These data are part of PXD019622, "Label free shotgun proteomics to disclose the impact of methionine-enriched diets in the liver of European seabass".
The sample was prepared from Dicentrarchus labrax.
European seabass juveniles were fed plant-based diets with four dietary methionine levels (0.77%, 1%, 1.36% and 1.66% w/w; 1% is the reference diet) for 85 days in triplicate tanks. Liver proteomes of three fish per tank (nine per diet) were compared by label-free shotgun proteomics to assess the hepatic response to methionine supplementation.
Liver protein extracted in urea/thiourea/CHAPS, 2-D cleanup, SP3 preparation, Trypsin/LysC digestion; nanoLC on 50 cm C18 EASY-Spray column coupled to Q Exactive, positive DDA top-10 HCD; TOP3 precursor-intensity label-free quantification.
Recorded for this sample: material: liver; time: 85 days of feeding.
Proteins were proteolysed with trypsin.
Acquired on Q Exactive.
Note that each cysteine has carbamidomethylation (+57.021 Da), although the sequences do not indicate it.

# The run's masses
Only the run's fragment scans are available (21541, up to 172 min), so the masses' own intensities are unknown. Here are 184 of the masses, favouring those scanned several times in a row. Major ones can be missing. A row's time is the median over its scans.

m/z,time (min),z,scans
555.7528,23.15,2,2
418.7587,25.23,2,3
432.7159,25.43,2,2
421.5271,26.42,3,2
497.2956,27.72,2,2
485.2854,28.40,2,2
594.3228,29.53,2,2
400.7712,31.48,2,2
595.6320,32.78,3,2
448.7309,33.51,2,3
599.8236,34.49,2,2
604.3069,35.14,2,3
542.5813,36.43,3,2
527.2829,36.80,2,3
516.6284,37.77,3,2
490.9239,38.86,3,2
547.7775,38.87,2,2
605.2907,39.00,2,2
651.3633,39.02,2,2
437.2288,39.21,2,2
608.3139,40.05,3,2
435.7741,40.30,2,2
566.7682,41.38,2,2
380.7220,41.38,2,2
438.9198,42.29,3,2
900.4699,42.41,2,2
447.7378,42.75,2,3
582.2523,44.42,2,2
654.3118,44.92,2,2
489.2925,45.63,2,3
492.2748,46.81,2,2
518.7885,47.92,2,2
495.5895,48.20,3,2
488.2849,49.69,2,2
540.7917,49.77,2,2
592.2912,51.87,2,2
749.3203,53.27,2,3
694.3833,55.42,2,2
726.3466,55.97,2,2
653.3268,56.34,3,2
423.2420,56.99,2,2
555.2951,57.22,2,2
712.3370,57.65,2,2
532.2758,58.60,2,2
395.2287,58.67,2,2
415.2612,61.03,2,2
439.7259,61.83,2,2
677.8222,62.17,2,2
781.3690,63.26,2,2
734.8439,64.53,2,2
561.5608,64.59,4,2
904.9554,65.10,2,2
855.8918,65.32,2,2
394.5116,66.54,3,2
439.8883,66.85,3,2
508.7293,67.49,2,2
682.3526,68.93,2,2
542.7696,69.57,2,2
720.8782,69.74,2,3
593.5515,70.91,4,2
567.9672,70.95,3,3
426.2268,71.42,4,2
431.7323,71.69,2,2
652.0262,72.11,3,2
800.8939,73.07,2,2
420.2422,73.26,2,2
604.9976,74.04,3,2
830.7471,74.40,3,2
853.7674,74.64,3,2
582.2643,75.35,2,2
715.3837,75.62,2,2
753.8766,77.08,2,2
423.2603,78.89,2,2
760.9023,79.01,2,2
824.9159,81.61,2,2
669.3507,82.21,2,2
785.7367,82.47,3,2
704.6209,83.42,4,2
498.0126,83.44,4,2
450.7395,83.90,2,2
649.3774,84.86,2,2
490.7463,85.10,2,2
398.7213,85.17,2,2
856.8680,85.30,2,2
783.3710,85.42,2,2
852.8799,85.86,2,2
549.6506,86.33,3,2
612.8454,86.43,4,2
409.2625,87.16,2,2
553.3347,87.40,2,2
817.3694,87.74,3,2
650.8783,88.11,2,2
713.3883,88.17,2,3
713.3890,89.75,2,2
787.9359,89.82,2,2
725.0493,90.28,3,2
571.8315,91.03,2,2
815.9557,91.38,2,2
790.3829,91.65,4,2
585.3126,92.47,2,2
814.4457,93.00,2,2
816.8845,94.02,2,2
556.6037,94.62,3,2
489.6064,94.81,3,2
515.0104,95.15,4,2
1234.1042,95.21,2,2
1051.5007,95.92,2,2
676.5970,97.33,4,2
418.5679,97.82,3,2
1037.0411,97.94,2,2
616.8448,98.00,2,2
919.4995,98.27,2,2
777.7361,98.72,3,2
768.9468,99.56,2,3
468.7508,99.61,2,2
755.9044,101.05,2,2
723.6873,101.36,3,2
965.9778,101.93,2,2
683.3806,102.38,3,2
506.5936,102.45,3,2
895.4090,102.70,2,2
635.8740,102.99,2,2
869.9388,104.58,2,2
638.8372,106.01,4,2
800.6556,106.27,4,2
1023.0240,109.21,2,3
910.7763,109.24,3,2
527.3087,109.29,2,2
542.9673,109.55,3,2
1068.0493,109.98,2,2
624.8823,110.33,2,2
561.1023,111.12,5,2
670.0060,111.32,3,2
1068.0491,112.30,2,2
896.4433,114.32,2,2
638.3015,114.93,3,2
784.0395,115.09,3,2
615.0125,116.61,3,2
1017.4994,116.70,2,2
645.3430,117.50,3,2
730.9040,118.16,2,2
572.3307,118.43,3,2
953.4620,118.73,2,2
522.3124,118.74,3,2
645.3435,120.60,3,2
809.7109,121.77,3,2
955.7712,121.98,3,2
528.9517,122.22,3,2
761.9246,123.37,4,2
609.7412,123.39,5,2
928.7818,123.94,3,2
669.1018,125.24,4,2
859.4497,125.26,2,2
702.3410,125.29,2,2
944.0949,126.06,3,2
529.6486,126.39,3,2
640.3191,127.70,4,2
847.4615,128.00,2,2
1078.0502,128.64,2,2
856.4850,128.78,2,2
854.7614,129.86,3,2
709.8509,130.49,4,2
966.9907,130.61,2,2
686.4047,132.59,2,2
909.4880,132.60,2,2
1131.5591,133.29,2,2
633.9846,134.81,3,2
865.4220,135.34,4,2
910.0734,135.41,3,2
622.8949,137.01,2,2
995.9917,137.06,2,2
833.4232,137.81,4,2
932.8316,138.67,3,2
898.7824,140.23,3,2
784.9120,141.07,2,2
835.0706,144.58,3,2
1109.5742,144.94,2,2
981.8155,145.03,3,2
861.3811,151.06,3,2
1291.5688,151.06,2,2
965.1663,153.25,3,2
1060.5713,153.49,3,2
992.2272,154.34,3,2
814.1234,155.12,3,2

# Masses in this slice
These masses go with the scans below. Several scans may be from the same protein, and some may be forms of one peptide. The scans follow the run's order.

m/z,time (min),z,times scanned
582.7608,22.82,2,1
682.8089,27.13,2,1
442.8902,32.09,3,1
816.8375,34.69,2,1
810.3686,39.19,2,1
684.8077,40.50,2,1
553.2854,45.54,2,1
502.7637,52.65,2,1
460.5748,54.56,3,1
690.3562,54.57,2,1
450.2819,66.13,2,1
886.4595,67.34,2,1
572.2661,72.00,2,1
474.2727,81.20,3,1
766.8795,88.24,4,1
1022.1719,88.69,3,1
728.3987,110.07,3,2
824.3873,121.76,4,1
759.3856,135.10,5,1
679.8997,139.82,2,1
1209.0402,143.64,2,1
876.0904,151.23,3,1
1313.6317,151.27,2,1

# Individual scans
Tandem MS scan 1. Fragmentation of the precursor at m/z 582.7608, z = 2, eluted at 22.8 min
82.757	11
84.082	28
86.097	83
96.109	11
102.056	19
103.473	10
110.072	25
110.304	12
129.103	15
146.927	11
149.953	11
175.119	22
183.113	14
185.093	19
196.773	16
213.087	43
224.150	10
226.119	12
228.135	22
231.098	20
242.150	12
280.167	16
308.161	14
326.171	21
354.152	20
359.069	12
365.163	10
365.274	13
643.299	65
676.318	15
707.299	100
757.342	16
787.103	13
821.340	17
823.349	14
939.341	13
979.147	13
Annotated peaks: {"y1 +R": 175.119, "y5": 707.299, "y5(2+)": 354.152, "y6 +N": 821.340, "b2 +ET": 231.098, "y5-CH4SO": 643.299, "y6-CH4SO": 757.342, "b2-H2O": 213.087, "b3-H2O": 326.171, "a1": 102.056, "int(PQ)": 226.119, "int(LN)": 228.135, "immonium L/I": 86.097}
Interpretation: ETLNPQM(ox)CR - 98%
Protein: Cytochrome P450 2K1 (A0A8C4HX89)

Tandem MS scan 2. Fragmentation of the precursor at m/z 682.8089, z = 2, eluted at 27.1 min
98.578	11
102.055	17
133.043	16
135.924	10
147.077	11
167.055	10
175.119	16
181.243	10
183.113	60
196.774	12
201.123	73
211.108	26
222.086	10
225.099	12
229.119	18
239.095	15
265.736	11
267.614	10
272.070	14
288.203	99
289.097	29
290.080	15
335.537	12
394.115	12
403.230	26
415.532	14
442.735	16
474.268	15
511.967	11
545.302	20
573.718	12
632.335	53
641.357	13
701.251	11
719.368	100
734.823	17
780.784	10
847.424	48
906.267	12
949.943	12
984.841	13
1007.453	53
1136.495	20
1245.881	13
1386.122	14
Annotated peaks: {"y1 +R": 175.119, "y2 +L": 288.203, "y3 +D": 403.230, "y4 +A": 474.268, "y5 +A": 545.302, "y6 +S": 632.335, "y7 +S": 719.368, "y8 +Q": 847.424, "y9 +C": 1007.453, "y10 +E": 1136.495, "b2 +EV": 229.119, "b2-H2O": 211.108, "a1": 102.055, "a2": 201.123, "int(EC-H2O)": 272.070, "int(CQ)": 289.097, "int(EC)": 290.080, "immonium C(cam)": 133.043}
Interpretation: EVECQSSAADLR - 99%
Protein: CDK5 regulatory subunit associated protein 3 (cdk5rap3, A0A8C4IG65)

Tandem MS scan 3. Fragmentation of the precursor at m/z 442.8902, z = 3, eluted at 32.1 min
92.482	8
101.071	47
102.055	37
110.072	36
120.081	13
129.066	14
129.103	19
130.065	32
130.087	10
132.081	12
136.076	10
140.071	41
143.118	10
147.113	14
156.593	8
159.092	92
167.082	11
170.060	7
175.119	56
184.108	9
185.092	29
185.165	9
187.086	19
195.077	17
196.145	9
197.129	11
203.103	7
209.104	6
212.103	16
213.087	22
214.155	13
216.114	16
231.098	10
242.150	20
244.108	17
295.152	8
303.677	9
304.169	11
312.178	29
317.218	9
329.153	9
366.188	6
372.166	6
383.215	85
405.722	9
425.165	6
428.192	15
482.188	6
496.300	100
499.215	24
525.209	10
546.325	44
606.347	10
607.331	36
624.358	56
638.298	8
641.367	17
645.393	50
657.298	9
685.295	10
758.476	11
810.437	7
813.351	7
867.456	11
Annotated peaks: {"y1 +R": 175.119, "y2 +H": 312.178, "y2(2+)": 156.593, "y3 +A": 383.215, "y4 +L": 496.300, "y5 +Q": 624.358, "y6 +W": 810.437, "y6(2+)": 405.722, "y7 +G": 867.456, "y2-NH3": 295.152, "y3-NH3": 366.188, "y5-NH3": 607.331, "y5-NH3(2+)": 304.169, "b2-H2O": 212.103, "b2-NH3": 213.087, "b5-H2O": 499.215, "b6-H2O": 685.295, "b7-H2O": 813.351, "a1": 101.071, "int(TE-CO)": 203.103, "int(AH)": 209.104, "int(QL-CO)": 214.155, "int(GW-CO)": 216.114, "int(TE)": 231.098, "int(QL)": 242.150, "int(GW)": 244.108, "int(GWQ)": 372.166, "immonium E": 102.055, "immonium H": 110.072, "immonium W": 159.092}
Interpretation: QTETGWQLAHR - 99%
Protein: Copine-3 (A0A8C4H1V0)

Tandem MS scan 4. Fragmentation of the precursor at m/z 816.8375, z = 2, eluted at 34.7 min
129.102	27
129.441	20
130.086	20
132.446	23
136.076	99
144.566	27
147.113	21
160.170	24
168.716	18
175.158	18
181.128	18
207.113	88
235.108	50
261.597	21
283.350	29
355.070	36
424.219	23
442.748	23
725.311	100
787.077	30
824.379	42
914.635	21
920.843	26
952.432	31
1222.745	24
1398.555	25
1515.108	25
Annotated peaks: {"y1 +K": 147.113, "y3 +NY": 424.219, "y6 +ADD": 725.311, "y7 +V": 824.379, "y8 +Q": 952.432, "y12": 1398.555, "b2 +YA": 235.108, "y1-H2O": 129.102, "y1-NH3": 130.086, "a2": 207.113, "immonium Y": 136.076}
Interpretation: YATDDDQVADDNYK - 90%
Protein: Carboxypeptidase (A0A8C4EZM3)

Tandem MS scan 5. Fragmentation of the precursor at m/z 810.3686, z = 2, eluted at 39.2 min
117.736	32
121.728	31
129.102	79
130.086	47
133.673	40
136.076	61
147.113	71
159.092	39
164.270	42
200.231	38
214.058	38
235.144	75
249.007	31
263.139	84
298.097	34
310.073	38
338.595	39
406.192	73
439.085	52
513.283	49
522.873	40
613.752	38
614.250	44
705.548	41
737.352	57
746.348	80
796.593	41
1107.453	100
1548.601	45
Annotated peaks: {"y1 +K": 147.113, "y4 +GSD": 406.192, "y7 +PGW": 746.348, "y10 +CNS": 1107.453, "b2 +YV": 263.139, "b4 +IH": 513.283, "y1-H2O": 129.102, "y1-NH3": 130.086, "y11-H2O(2+)": 613.752, "y11-NH3(2+)": 614.250, "a2": 235.144, "int(HC)": 298.097, "immonium Y": 136.076, "immonium W": 159.092}
Interpretation: YVIHCNSPGWGSDK - 90%
Protein: MacroH2A.1 histone (LOC127364742, A0A8C4ESS2)

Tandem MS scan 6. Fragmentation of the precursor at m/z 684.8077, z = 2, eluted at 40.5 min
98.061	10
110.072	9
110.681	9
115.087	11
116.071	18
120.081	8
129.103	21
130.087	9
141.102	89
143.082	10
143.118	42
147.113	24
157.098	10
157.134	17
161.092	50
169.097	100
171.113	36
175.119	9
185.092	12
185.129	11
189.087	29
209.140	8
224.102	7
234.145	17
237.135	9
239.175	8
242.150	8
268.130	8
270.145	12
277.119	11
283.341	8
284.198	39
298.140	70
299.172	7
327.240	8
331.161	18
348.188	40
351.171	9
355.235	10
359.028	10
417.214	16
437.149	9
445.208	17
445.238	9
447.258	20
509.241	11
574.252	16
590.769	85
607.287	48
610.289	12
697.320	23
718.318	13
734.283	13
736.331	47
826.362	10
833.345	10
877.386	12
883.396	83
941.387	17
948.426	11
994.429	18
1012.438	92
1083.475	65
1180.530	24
Annotated peaks: {"y1 +K": 147.113, "y2 +S": 234.145, "y3 +N": 348.188, "y4 +V": 447.258, "y5 +C": 607.287, "y6 +E": 736.331, "y7 +F": 883.396, "y8 +E": 1012.438, "y9 +A": 1083.475, "y10 +P": 1180.530, "y10(2+)": 590.769, "b2 +TS": 189.087, "y1-H2O": 129.103, "y1-NH3": 130.087, "y3-NH3": 331.161, "y6-H2O": 718.318, "y8-H2O": 994.429, "b3-H2O": 268.130, "a2": 161.092, "int(PA-CO)": 141.102, "int(SP-CO)": 157.098, "int(PA)": 169.097, "int(SP)": 185.092, "int(EF)": 277.119, "int(PAE)": 298.140, "int(FEC)": 437.149, "int(PAEF)": 445.208, "int(PAEFE)": 574.252, "int(PAEFEC)": 734.283, "immonium F": 120.081}
Interpretation: TSPAEFECVNSK - 99%
Protein: Copine-3 (A0A8C4H1V0)
Apparently also in the isolation window: GILAADESTGTM(ox)GK/2 at m/z 683.83, with b2 171.113, b3 284.198, y3 351.171, b4 355.235, y5 509.241, y6 610.289, y7 697.320, y8 826.362, y9 941.387

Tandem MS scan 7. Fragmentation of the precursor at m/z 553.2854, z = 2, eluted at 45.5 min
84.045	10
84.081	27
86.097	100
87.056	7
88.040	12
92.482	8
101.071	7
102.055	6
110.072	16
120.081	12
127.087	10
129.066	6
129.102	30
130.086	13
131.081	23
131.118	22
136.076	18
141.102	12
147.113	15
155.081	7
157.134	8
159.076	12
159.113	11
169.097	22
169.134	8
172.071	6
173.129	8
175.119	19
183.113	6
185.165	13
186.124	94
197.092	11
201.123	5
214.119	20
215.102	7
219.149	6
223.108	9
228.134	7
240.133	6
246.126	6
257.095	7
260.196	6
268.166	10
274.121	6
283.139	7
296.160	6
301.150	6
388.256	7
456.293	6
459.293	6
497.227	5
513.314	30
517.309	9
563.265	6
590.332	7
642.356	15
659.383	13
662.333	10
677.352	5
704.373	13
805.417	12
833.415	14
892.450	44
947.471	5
Annotated peaks: {"y1 +R": 175.119, "y4 +PAL": 456.293, "y5 +G": 513.314, "y6 +E": 642.356, "y7 +Y": 805.417, "y8 +S": 892.450, "b2 +NV": 214.119, "b3 +S": 301.150, "b2-NH3": 197.092, "b3-H2O": 283.139, "a1": 87.056, "a2": 186.124, "int(GP-CO)": 127.087, "int(PA-CO)": 141.102, "int(GP)": 155.081, "int(PA)": 169.097, "immonium E-H2O": 84.045, "immonium L/I": 86.097, "immonium E": 102.055, "immonium Y": 136.076}
Interpretation: NVSYEGPALR - 99%
Protein: CDK5 regulatory subunit associated protein 3 (cdk5rap3, A0A8C4IG65)

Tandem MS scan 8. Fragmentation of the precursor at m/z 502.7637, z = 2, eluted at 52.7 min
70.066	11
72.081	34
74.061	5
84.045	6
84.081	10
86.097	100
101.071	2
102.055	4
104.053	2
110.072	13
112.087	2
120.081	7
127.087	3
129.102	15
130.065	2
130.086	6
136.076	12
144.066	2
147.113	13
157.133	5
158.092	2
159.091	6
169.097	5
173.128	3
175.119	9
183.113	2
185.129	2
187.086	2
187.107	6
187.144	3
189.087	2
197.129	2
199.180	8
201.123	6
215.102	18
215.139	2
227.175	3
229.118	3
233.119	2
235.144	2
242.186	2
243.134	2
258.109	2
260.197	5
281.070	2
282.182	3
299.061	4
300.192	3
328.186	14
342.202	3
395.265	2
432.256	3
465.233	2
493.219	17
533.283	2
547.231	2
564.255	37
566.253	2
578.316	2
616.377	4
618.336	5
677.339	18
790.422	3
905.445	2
Annotated peaks: {"y1 +R": 175.119, "y4 +GCT": 493.219, "y5 +A": 564.255, "y6 +L": 677.339, "y7 +L": 790.422, "y8 +D": 905.445, "b2 +VD": 215.102, "b3 +L": 328.186, "y1-NH3": 158.092, "y5-NH3": 547.231, "a2": 187.107, "a3": 300.192, "int(LA-CO)": 157.133, "int(LA)": 185.129, "int(LL-CO)": 199.180, "int(DL-CO)": 201.123, "int(LL)": 227.175, "int(DL)": 229.118, "int(DLL)": 342.202, "immonium V": 72.081, "immonium T": 74.061, "immonium L/I": 86.097, "immonium R-NH3": 112.087}
Interpretation: VDLLAGCTR - 99%
Protein: CDK5 regulatory subunit associated protein 3 (cdk5rap3, A0A8C4IG65)

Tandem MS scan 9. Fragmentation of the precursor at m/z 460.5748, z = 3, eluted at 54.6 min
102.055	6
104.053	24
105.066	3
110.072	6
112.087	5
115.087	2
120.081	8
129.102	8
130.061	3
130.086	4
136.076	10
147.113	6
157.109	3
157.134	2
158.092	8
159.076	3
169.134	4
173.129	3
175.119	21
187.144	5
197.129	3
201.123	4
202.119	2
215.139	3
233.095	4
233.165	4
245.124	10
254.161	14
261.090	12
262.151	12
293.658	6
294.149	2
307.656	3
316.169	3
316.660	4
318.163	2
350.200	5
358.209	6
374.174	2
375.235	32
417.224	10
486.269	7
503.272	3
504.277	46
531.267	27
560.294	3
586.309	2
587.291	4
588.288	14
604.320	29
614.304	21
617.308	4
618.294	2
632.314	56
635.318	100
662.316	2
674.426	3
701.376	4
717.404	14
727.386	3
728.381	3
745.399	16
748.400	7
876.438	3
Annotated peaks: {"y1 +R": 175.119, "y2 +S": 262.151, "y3 +L": 375.235, "y4 +E": 504.277, "y5 +M": 635.318, "y5(2+)": 318.163, "y6 +L": 748.400, "b2 +RP": 254.161, "b3 +Y": 417.224, "b4 +N": 531.267, "b5 +T": 632.314, "b5(2+)": 316.660, "b6 +L": 745.399, "b7 +M": 876.438, "y1-H2O": 157.109, "y1-NH3": 158.092, "y2-NH3": 245.124, "y3-NH3": 358.209, "y4-H2O": 486.269, "y5-H2O": 617.308, "y5-NH3": 618.294, "b5-H2O": 614.304, "b5-H2O(2+)": 307.656, "b6-H2O": 727.386, "a4": 503.272, "a5": 604.320, "a6": 717.404, "int(LS-CO)": 173.129, "int(TL-CO)": 187.144, "int(TL-H2O)": 197.129, "int(LS)": 201.123, "int(TL)": 215.139, "int(ME-CO)": 233.095, "int(ME)": 261.090, "int(LME)": 374.174, "immonium E": 102.055, "immonium M": 104.053, "immonium R-NH3": 112.087, "immonium Y": 136.076}
Interpretation: RPYNTLMELSR - 99%
Protein: Cytochrome P450 2K1 (A0A8C4HX89)

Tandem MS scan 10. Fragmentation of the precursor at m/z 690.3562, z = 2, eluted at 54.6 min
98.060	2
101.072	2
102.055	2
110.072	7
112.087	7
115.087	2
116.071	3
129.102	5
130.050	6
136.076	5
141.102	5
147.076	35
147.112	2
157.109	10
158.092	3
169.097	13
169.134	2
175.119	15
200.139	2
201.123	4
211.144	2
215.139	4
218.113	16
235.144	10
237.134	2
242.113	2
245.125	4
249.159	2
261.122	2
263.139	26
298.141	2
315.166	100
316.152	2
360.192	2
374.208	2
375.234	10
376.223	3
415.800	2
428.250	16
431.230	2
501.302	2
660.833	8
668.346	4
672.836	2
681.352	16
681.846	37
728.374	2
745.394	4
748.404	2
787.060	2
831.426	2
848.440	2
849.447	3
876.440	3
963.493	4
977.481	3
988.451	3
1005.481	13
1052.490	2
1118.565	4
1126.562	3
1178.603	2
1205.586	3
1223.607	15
Same neutral mass as scan 9, in a different charge state and at about the same time. Shared peaks include that scan's b6, b7, y1, y3 and y6.
Annotated peaks: {"y1 +R": 175.119, "y3 +LS": 375.234, "y6 +LME": 748.404, "y7 +T": 849.447, "y8 +N": 963.493, "y9 +Y": 1126.562, "y10 +P": 1223.607, "b6": 745.394, "b7 +M": 876.440, "b8 +E": 1005.481, "b9 +L": 1118.565, "b10 +S": 1205.586, "y1-H2O": 157.109, "y1-NH3": 158.092, "y2-NH3": 245.125, "b2-NH3": 237.134, "b6-NH3": 728.374, "b8-NH3": 988.451, "a7": 848.440, "a8": 977.481, "p-H2O(2+)": 681.352, "p-NH3(2+)": 681.846, "immonium E": 102.055, "immonium R-NH3": 112.087, "immonium Y": 136.076}
Interpretation: RPYNTLMELSR - 99%
Protein: Cytochrome P450 2K1 (A0A8C4HX89)

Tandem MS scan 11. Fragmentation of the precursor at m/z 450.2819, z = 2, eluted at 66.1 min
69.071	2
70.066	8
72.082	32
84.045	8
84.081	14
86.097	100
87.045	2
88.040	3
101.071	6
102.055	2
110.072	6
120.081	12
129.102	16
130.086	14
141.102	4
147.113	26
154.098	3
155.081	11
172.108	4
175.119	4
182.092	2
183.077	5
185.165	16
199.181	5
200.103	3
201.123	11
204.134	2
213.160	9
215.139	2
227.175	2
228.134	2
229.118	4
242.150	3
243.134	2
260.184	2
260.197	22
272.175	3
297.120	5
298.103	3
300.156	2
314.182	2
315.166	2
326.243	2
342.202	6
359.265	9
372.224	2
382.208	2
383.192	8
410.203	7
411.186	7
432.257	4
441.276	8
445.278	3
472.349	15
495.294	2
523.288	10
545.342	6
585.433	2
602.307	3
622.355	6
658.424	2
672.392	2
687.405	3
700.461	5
Annotated peaks: {"y1 +K": 147.113, "y2 +L": 260.197, "y3 +V": 359.265, "y4 +L": 472.349, "y5 +I": 585.433, "y6 +D": 700.461, "b2 +QA": 200.103, "y1-H2O": 129.102, "y1-NH3": 130.086, "b2-H2O": 182.092, "b2-NH3": 183.077, "b3-H2O": 297.120, "b3-NH3": 298.103, "b4-H2O": 410.203, "b4-NH3": 411.186, "b5-H2O": 523.288, "b6-H2O": 622.355, "a1": 101.071, "a2": 172.108, "p-H2O(2+)": 441.276, "int(LV-CO)": 185.165, "int(IL-CO)": 199.181, "int(DI-CO)": 201.123, "int(LV)": 213.160, "int(IL)": 227.175, "int(DI)": 229.118, "int(ADI)": 300.156, "int(ILV)": 326.243, "int(DIL)": 342.202, "immonium V": 72.082, "immonium Q-NH3": 84.045, "immonium K-NH3": 84.081, "immonium L/I": 86.097, "immonium D": 88.040}
Interpretation: QADILVLK - 98%
Protein: CDK5 regulatory subunit associated protein 3 (cdk5rap3, A0A8C4IG65)

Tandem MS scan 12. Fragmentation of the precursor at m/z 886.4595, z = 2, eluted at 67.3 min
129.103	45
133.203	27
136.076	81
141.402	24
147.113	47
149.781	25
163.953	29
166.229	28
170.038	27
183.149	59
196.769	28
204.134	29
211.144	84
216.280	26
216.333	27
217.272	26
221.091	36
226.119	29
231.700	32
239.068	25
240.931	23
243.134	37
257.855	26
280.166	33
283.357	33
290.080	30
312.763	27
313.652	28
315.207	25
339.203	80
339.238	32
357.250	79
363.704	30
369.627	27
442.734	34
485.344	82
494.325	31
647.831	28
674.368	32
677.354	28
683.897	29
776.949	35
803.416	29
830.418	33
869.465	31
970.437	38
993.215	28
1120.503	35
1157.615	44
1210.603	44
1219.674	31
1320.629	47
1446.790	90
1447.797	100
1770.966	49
Annotated peaks: {"y1 +K": 147.113, "y3 +PI": 357.250, "y4 +K": 485.344, "y10": 1120.503, "y12 +SL": 1320.629, "b2 +IP": 211.144, "y1-H2O": 129.103, "y3-H2O": 339.238, "a2": 183.149, "int(PLQ)": 339.203}
Interpretation: IPLQSLCGGDMDKPIK - 90%
Protein: Copine-3 (A0A8C4H1V0)

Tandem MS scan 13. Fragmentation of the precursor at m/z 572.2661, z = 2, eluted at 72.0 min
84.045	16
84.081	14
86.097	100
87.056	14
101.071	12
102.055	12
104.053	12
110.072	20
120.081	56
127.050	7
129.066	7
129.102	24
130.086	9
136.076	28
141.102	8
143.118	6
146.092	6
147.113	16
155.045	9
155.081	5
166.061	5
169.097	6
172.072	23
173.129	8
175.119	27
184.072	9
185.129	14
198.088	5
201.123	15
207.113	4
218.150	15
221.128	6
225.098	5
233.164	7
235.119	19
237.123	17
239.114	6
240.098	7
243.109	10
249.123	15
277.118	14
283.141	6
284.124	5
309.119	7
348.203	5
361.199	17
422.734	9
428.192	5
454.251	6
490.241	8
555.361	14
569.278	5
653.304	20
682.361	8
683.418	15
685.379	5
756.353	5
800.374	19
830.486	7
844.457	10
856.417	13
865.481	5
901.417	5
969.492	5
Annotated peaks: {"y1 +R": 175.119, "y2 +W": 361.199, "y3 +E": 490.241, "y4 +Y": 653.304, "y5 +F": 800.374, "y6 +T": 901.417, "b2 +GN": 172.072, "b3 +A": 243.109, "b2-NH3": 155.045, "b3-H2O": 225.098, "immonium E-H2O": 84.045, "immonium N": 87.056, "immonium E": 102.055, "immonium F": 120.081, "immonium Y": 136.076}
Interpretation: GNATFYEWR - 99%
Protein: CDK5 regulatory subunit associated protein 3 (cdk5rap3, A0A8C4IG65)

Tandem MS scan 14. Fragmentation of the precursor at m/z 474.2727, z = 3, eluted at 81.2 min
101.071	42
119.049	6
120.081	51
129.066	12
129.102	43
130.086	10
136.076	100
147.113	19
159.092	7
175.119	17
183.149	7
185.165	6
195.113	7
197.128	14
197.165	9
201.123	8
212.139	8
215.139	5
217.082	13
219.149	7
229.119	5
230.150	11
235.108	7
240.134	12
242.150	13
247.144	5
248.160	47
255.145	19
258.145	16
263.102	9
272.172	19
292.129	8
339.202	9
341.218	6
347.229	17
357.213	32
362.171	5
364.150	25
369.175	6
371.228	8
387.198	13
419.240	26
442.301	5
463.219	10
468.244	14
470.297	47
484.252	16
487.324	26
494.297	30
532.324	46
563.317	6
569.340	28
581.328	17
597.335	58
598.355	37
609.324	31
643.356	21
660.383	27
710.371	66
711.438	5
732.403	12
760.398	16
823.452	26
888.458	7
Annotated peaks: {"y1 +K": 147.113, "y2 +T": 248.160, "y3 +V": 347.229, "y4 +F": 494.297, "y5 +D": 609.324, "y6 +T": 710.371, "y7 +I": 823.452, "b2 +KE": 258.145, "b3 +V": 357.213, "b4 +L": 470.297, "b5 +Q": 598.355, "b6 +I": 711.438, "y1-H2O": 129.102, "y1-NH3": 130.086, "b2-H2O": 240.134, "b3-H2O": 339.202, "b5-NH3": 581.328, "a2": 230.150, "a4": 442.301, "int(VLQ)": 341.218, "int(DFV)": 362.171, "int(TDF)": 364.150, "int(TDFV)": 463.219, "immonium Q": 101.071, "immonium F": 120.081}
Interpretation: KEVLQITDFVTK - 99%
Protein: Cytochrome P450 2K1 (A0A8C4HX89)

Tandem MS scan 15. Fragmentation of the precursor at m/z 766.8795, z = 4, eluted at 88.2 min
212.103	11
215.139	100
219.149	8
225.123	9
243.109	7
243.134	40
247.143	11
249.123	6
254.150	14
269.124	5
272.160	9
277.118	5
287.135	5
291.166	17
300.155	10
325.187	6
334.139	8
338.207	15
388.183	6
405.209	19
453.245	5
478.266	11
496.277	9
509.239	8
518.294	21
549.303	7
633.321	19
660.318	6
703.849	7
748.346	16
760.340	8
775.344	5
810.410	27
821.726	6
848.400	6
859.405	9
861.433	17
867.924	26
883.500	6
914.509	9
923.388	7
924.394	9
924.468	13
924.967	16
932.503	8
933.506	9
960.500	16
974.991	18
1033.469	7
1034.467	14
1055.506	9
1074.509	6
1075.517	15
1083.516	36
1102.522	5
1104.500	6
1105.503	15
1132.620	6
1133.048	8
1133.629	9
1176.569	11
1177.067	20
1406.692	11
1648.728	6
Annotated peaks: {"y3 +SGK": 291.166, "y4 +N": 405.209, "y5 +I": 518.294, "y6 +D": 633.321, "y7 +D": 748.346, "y8 +I": 861.433, "y9 +V": 960.500, "y10 +D": 1075.517, "y13 +PPH": 1406.692, "y13(2+)": 703.849, "y15(2+) +GR": 810.410, "y16(2+) +D": 867.924, "y17(2+) +I": 924.468, "y18(2+) +T": 974.991, "y20(2+) +GC": 1083.516, "y21(2+) +V": 1133.048, "y22(2+) +S": 1176.569, "b2 +EI": 243.134, "y4-NH3": 388.183, "y16-NH3(2+)": 859.405, "y20-H2O(2+)": 1074.509, "b2-H2O": 225.123, "b3-H2O": 338.207, "b5-H2O": 496.277, "a2": 215.139, "int(LGT-H2O)": 254.150, "int(AQS-H2O)": 269.124, "int(LGT)": 272.160, "int(AQS)": 287.135, "y17(2+) isotope": 924.967, "y22(2+) isotope": 1177.067}
Interpretation: EILGTAQSVGCTIDGRPPHDVIDDINSGK - 99%
Protein: Large ribosomal subunit protein uL11 (rpl12, A0A8C4I484)

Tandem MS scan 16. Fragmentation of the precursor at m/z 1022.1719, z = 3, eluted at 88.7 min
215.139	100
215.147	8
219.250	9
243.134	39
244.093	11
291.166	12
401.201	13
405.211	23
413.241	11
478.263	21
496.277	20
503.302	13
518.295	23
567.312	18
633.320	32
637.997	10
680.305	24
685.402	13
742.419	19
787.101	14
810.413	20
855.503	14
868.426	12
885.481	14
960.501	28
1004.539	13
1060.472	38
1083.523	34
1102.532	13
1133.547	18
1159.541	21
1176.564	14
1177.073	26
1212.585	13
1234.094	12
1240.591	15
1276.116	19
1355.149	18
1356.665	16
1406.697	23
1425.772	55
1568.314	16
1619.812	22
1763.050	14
The same neutral mass as scan 15, in a different charge state and at about the same time. Shared peaks include scan 15's y4, y5, y6, y9, y13, y15(2+), y20(2+) and y22(2+).
Annotated peaks: {"y3 +SGK": 291.166, "y4 +N": 405.211, "y5 +I": 518.295, "y6 +D": 633.320, "y9 +VID": 960.501, "y11 +HD": 1212.585, "y13 +PP": 1406.697, "y15 +GR": 1619.812, "y15(2+)": 810.413, "y20(2+)": 1083.523, "y22(2+) +SV": 1176.564, "y23(2+) +Q": 1240.591, "y24(2+) +A": 1276.116, "y26(2+) +GT": 1355.149, "b2 +EI": 243.134, "b4 +LG": 413.241, "b21(2+)": 1102.532, "b5-H2O": 496.277, "b6-H2O": 567.312, "a2": 215.139, "y22(2+) isotope": 1177.073}
Interpretation: EILGTAQSVGCTIDGRPPHDVIDDINSGK - 99%
Protein: Large ribosomal subunit protein uL11 (rpl12, A0A8C4I484)

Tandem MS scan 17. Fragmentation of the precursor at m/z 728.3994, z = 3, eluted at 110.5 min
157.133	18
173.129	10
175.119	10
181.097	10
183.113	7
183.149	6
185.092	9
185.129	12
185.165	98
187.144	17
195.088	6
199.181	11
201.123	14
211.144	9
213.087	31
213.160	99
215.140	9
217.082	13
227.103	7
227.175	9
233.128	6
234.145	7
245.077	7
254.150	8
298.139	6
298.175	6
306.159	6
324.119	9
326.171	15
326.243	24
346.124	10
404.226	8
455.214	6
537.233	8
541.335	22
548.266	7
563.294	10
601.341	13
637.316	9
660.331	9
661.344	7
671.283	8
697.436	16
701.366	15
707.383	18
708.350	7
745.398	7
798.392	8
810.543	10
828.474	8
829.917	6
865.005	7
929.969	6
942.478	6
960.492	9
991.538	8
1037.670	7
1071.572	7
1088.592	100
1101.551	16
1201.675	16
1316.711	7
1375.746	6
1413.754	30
Annotated peaks: {"y2 +SK": 234.145, "y5 +PPL": 541.335, "y6 +R": 697.436, "y7 +M": 828.474, "y8 +Y": 991.538, "y9 +P": 1088.592, "y10 +L": 1201.675, "y10(2+)": 601.341, "y11 +D": 1316.711, "y12 +P": 1413.754, "y12(2+)": 707.383, "b2 +VL": 213.160, "b3 +I": 326.243, "y9-NH3": 1071.572, "a2": 185.165, "int(VT-CO)": 173.129, "int(VT-H2O)": 183.113, "int(LP-CO)": 183.149, "int(PD-CO)": 185.092, "int(LI-CO)": 199.181, "int(VT)": 201.123, "int(LP)": 211.144, "int(PD)": 213.087, "int(TD)": 217.082, "int(EP)": 227.103, "int(LI)": 227.175, "int(DE)": 245.077, "int(PLS)": 298.175, "int(PDL)": 326.171, "int(TDE)": 346.124, "int(EPDL)": 455.214, "int(PYMR)": 548.266}
Interpretation: VLIVTDEPDLPYMRPPLSK - 99%
Protein: Apoptosis-inducing factor 1, mitochondrial (aifm1, A0A8C4I295)

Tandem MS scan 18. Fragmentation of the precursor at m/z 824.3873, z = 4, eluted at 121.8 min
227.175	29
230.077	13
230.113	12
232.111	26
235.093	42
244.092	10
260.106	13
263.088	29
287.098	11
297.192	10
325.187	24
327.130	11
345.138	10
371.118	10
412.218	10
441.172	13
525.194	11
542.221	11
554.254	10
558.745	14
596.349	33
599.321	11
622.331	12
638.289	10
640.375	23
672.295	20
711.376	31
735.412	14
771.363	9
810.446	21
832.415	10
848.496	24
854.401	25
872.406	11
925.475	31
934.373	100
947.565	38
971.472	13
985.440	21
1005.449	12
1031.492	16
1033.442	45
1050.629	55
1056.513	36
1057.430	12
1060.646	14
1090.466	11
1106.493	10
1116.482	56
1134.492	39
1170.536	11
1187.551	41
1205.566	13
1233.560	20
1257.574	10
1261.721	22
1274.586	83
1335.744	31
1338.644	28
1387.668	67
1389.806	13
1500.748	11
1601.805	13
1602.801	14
Annotated peaks: none
Interpretation: no reliable match

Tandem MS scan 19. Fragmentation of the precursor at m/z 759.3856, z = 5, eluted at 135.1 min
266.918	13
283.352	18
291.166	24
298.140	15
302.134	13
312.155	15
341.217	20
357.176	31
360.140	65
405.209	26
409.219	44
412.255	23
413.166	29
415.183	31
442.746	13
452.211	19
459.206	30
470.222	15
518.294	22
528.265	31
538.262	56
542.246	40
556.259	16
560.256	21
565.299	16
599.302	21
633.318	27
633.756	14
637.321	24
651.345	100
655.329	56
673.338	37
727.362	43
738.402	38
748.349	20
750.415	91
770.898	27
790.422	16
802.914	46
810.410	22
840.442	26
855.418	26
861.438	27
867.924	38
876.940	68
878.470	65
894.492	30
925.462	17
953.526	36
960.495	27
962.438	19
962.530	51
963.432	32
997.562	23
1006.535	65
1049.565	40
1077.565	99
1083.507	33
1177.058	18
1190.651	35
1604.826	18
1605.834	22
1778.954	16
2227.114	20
Relative to scan 16, the neutral mass is about 728.40 Da heavier. Recurring here: that scan's y3, y4, y5, y6, y9, y15(2+) and y20(2+).
Annotated peaks: {"y3 +SGK": 291.166, "y4 +N": 405.209, "y5 +I": 518.294, "y6 +D": 633.318, "y7 +D": 748.349, "y8 +I": 861.438, "y9 +V": 960.495, "y10(2+) +D": 538.262, "y12(2+) +PH": 655.329, "y15(2+) +GRP": 810.410, "y16(2+) +D": 867.924, "y20(2+)": 1083.507, "b3-H2O": 312.155, "b5-H2O": 470.222, "b8-H2O": 840.442, "b9-H2O": 953.526}
Interpretation: ELSGTIKEILGTAQSVGCTIDGRPPHDVIDDINSGK - 90%
Protein: Large ribosomal subunit protein uL11 (rpl12, A0A8C4I484)
Apparently also in the isolation window: TEEVTIPSTELAQQVIEYAR/3 at m/z 759.72, with b3 360.140, y3 409.219, b4 459.206, b5 560.256, y5 651.345, b6 673.338, y6 750.415, y7 878.470, y8 1006.535, y9 1077.565, y10 1190.651, y14 1604.826

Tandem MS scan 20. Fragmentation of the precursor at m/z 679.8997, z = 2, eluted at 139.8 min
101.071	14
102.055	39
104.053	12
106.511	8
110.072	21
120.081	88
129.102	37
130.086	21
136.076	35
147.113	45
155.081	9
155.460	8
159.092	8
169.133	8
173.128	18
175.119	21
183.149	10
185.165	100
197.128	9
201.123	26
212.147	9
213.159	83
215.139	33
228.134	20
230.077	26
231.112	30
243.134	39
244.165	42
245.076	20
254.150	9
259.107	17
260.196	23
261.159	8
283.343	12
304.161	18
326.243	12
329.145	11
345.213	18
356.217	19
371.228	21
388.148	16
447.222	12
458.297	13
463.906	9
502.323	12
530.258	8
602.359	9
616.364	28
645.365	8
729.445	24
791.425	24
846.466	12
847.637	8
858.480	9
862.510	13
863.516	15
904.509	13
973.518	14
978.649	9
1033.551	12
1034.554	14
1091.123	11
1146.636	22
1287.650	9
Annotated peaks: {"y1 +K": 147.113, "y2 +P": 244.165, "y3 +T": 345.213, "y4 +I": 458.297, "y7 +FAD": 791.425, "y8 +L": 904.509, "y9 +E": 1033.551, "y10 +L": 1146.636, "b2 +IV": 213.159, "b3 +L": 326.243, "y1-H2O": 129.102, "y1-NH3": 130.086, "a2": 185.165, "int(LEL)": 356.217, "int(LFAD)": 447.222, "immonium E": 102.055, "immonium F": 120.081, "y9 isotope": 1034.554}
Interpretation: IVLELFADITPK - 99%
Protein: Peptidyl-prolyl cis-trans isomerase D (ppid, A0A8P4K9Z1)

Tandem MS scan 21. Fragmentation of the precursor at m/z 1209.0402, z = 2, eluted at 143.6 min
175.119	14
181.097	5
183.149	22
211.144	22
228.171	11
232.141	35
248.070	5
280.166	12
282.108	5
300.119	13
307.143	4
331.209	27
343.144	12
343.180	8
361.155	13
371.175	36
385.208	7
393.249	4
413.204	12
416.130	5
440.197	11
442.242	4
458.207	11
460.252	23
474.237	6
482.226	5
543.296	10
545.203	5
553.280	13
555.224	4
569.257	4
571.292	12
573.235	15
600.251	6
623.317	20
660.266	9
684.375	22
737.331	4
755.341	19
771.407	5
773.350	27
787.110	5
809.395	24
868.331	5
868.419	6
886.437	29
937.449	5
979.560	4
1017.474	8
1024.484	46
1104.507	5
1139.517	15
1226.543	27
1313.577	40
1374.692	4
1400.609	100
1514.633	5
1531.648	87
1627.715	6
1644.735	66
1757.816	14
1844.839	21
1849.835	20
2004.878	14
Annotated peaks: {"y1 +R": 175.119, "y2 +G": 232.141, "y3 +V": 331.209, "y4 +E": 460.252, "y5 +Y": 623.317, "y6 +W": 809.395, "y7 +Q": 937.449, "y8 +S": 1024.484, "y9 +D": 1139.517, "y10 +S": 1226.543, "y11 +S": 1313.577, "y12 +S": 1400.609, "y13 +M": 1531.648, "y14 +L": 1644.735, "y15 +L": 1757.816, "y16 +S": 1844.839, "y17 +C": 2004.878, "b3 +SDP": 300.119, "b4 +L": 413.204, "b5 +C": 573.235, "b6 +S": 660.266, "b7 +L": 773.350, "b8 +L": 886.437, "b9 +M": 1017.474, "b10 +S": 1104.507, "y4-H2O": 442.242, "y13-NH3": 1514.633, "y14-NH3": 1627.715, "b3-H2O": 282.108, "b5-H2O": 555.224, "b7-H2O": 755.341, "b8-H2O": 868.419, "a4": 385.208, "int(PL-CO)": 183.149, "int(PL)": 211.144, "int(CS)": 248.070, "int(LCS-H2O)": 343.144, "int(LCS)": 361.155, "int(PLC)": 371.175, "int(PLCS)": 458.207, "int(LCSL)": 474.237, "int(PLCSL)": 571.292, "int(PLCSLL)": 684.375}
Interpretation: SDPLCSLLMSSSDSQWYEVGR - 99%
Protein: Copine-3 (A0A8C4H1V0)

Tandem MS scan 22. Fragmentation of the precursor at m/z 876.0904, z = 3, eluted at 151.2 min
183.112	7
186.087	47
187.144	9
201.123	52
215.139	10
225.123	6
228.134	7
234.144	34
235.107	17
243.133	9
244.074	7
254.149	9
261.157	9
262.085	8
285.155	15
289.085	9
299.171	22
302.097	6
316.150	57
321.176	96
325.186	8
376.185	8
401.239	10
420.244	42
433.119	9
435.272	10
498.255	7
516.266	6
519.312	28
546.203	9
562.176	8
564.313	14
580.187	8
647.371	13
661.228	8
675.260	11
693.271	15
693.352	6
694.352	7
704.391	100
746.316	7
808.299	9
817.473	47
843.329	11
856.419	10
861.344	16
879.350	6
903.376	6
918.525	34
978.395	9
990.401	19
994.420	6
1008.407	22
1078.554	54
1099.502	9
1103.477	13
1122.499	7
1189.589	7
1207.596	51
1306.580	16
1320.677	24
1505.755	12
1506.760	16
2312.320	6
Annotated peaks: {"y2 +SK": 234.144, "y3 +S": 321.176, "y4 +V": 420.244, "y5 +V": 519.312, "y6 +Q": 647.371, "y7 +G": 704.391, "y8 +L": 817.473, "y9 +T": 918.525, "y10 +C": 1078.554, "y11 +E": 1207.596, "y12 +L": 1320.677, "y14 +GQ": 1505.755, "b2 +TV": 201.123, "b3 +D": 316.150, "b5 +LS": 516.266, "b7 +DD": 746.316, "b8 +D": 861.344, "b9 +F": 1008.407, "b12 +LGQ": 1306.580, "y11-H2O": 1189.589, "b2-H2O": 183.112, "b5-H2O": 498.255, "b8-H2O": 843.329, "b9-H2O": 990.401, "b10-H2O": 1103.477, "int(GQ)": 186.087, "int(TL-CO)": 187.144, "int(TL)": 215.139, "int(LE-H2O)": 225.123, "int(QV)": 228.134, "int(LE)": 243.133, "int(CT-H2O)": 244.074, "int(FL)": 261.157, "int(CT)": 262.085, "int(GQV)": 285.155, "int(LGQ)": 299.171, "int(DFL)": 376.185, "int(SDDD)": 433.119, "y14 isotope": 1506.760}
Interpretation: TVDLSDDDFLGQLECTLGQVVSSK - 99%
Protein: Copine-3 (A0A8C4H1V0)

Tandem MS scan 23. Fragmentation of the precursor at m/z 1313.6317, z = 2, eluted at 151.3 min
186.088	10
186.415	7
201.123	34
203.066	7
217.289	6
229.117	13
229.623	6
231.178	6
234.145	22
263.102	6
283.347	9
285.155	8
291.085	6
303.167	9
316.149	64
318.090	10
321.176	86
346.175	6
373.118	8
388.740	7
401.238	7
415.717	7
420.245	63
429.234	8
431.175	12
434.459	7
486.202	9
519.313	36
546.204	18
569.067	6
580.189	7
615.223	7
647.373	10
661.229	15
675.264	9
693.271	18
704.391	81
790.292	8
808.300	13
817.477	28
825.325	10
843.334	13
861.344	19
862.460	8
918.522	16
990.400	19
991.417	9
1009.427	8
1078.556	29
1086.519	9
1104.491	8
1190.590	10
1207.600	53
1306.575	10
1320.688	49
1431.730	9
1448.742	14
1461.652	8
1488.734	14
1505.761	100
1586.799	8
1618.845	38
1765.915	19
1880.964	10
The same neutral mass as scan 22, at another charge and at about the same time. Recurring here: that scan's y6, y7, y8, y9, y10, y11, y12 and y14.
Annotated peaks: {"y2 +SK": 234.145, "y3 +S": 321.176, "y4 +V": 420.245, "y5 +V": 519.313, "y6 +Q": 647.373, "y7 +G": 704.391, "y8 +L": 817.477, "y9 +T": 918.522, "y10 +C": 1078.556, "y11 +E": 1207.600, "y12 +L": 1320.688, "y13 +Q": 1448.742, "y14 +G": 1505.761, "y15 +L": 1618.845, "y16 +F": 1765.915, "b2 +TV": 201.123, "b3 +D": 316.149, "b4 +L": 429.234, "b8": 861.344, "b12": 1306.575, "y3-H2O": 303.167, "y14-NH3": 1488.734, "b8-H2O": 843.334, "b9-H2O": 990.400, "a4": 401.238, "int(GQ)": 186.088, "int(SD)": 203.066, "int(DL)": 229.117, "int(DF)": 263.102, "int(GQV)": 285.155, "int(SDD)": 318.090, "int(DLSD)": 431.175}
Interpretation: TVDLSDDDFLGQLECTLGQVVSSK - 99%
Protein: Copine-3 (A0A8C4H1V0)

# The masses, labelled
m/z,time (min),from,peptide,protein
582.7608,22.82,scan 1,ETLNPQM(ox)CR,Cytochrome P450 2K1 (A0A8C4HX89)
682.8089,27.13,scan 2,EVECQSSAADLR,cdk5rap3
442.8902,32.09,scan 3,QTETGWQLAHR,Copine-3 (A0A8C4H1V0)
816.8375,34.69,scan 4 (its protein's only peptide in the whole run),YATDDDQVADDNYK,Carboxypeptidase (A0A8C4EZM3) (rests on one peptide)
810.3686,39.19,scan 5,YVIHCNSPGWGSDK,MacroH2A.1 histone (A0A8C4ESS2)
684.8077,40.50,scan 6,TSPAEFECVNSK,Copine-3 (A0A8C4H1V0)
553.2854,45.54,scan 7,NVSYEGPALR,cdk5rap3
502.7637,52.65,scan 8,VDLLAGCTR,cdk5rap3
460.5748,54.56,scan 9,RPYNTLMELSR,Cytochrome P450 2K1 (A0A8C4HX89)
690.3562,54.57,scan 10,RPYNTLMELSR,Cytochrome P450 2K1 (A0A8C4HX89)
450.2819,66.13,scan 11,QADILVLK,cdk5rap3
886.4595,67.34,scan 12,IPLQSLCGGDMDKPIK,Copine-3 (A0A8C4H1V0)
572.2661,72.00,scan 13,GNATFYEWR,cdk5rap3
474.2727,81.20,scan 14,KEVLQITDFVTK,Cytochrome P450 2K1 (A0A8C4HX89)
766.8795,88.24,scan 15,EILGTAQSVGCTIDGRPPHDVIDDINSGK,rpl12
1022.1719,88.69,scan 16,EILGTAQSVGCTIDGRPPHDVIDDINSGK,rpl12
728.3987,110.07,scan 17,VLIVTDEPDLPYMRPPLSK,aifm1
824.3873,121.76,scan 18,not assigned,-
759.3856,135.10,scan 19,ELSGTIKEILGTAQSVGCTIDGRPPHDVIDDINSGK,rpl12
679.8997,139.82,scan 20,IVLELFADITPK,ppid
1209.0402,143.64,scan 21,SDPLCSLLMSSSDSQWYEVGR,Copine-3 (A0A8C4H1V0)
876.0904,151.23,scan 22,TVDLSDDDFLGQLECTLGQVVSSK,Copine-3 (A0A8C4H1V0)
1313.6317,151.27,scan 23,TVDLSDDDFLGQLECTLGQVVSSK,Copine-3 (A0A8C4H1V0)

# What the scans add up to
- Scans 1, 9, 10 and 14: 3 peptides of Cytochrome P450 2K1 (A0A8C4HX89). These scans cover residues 62-72, 243-254 and 265-273 of its 504 residues.
- Scans 2, 7, 8, 11 and 13: 5 peptides of CDK5 regulatory subunit associated protein 3 (cdk5rap3, A0A8C4IG65). These scans cover residues 121-130, 147-158, 232-240, 440-447 and 469-477 of its 508 residues.
- Scans 3, 6, 12, 21, 22 and 23: 5 peptides of Copine-3 (A0A8C4H1V0). These scans cover residues 52-72, 111-134, 193-203, 220-235 and 266-277 of its 566 residues.
- Scans 15, 16 and 19: 2 peptides of Large ribosomal subunit protein uL11 (rpl12, A0A8C4I484). These scans cover residues 124-159 of its 165 residues.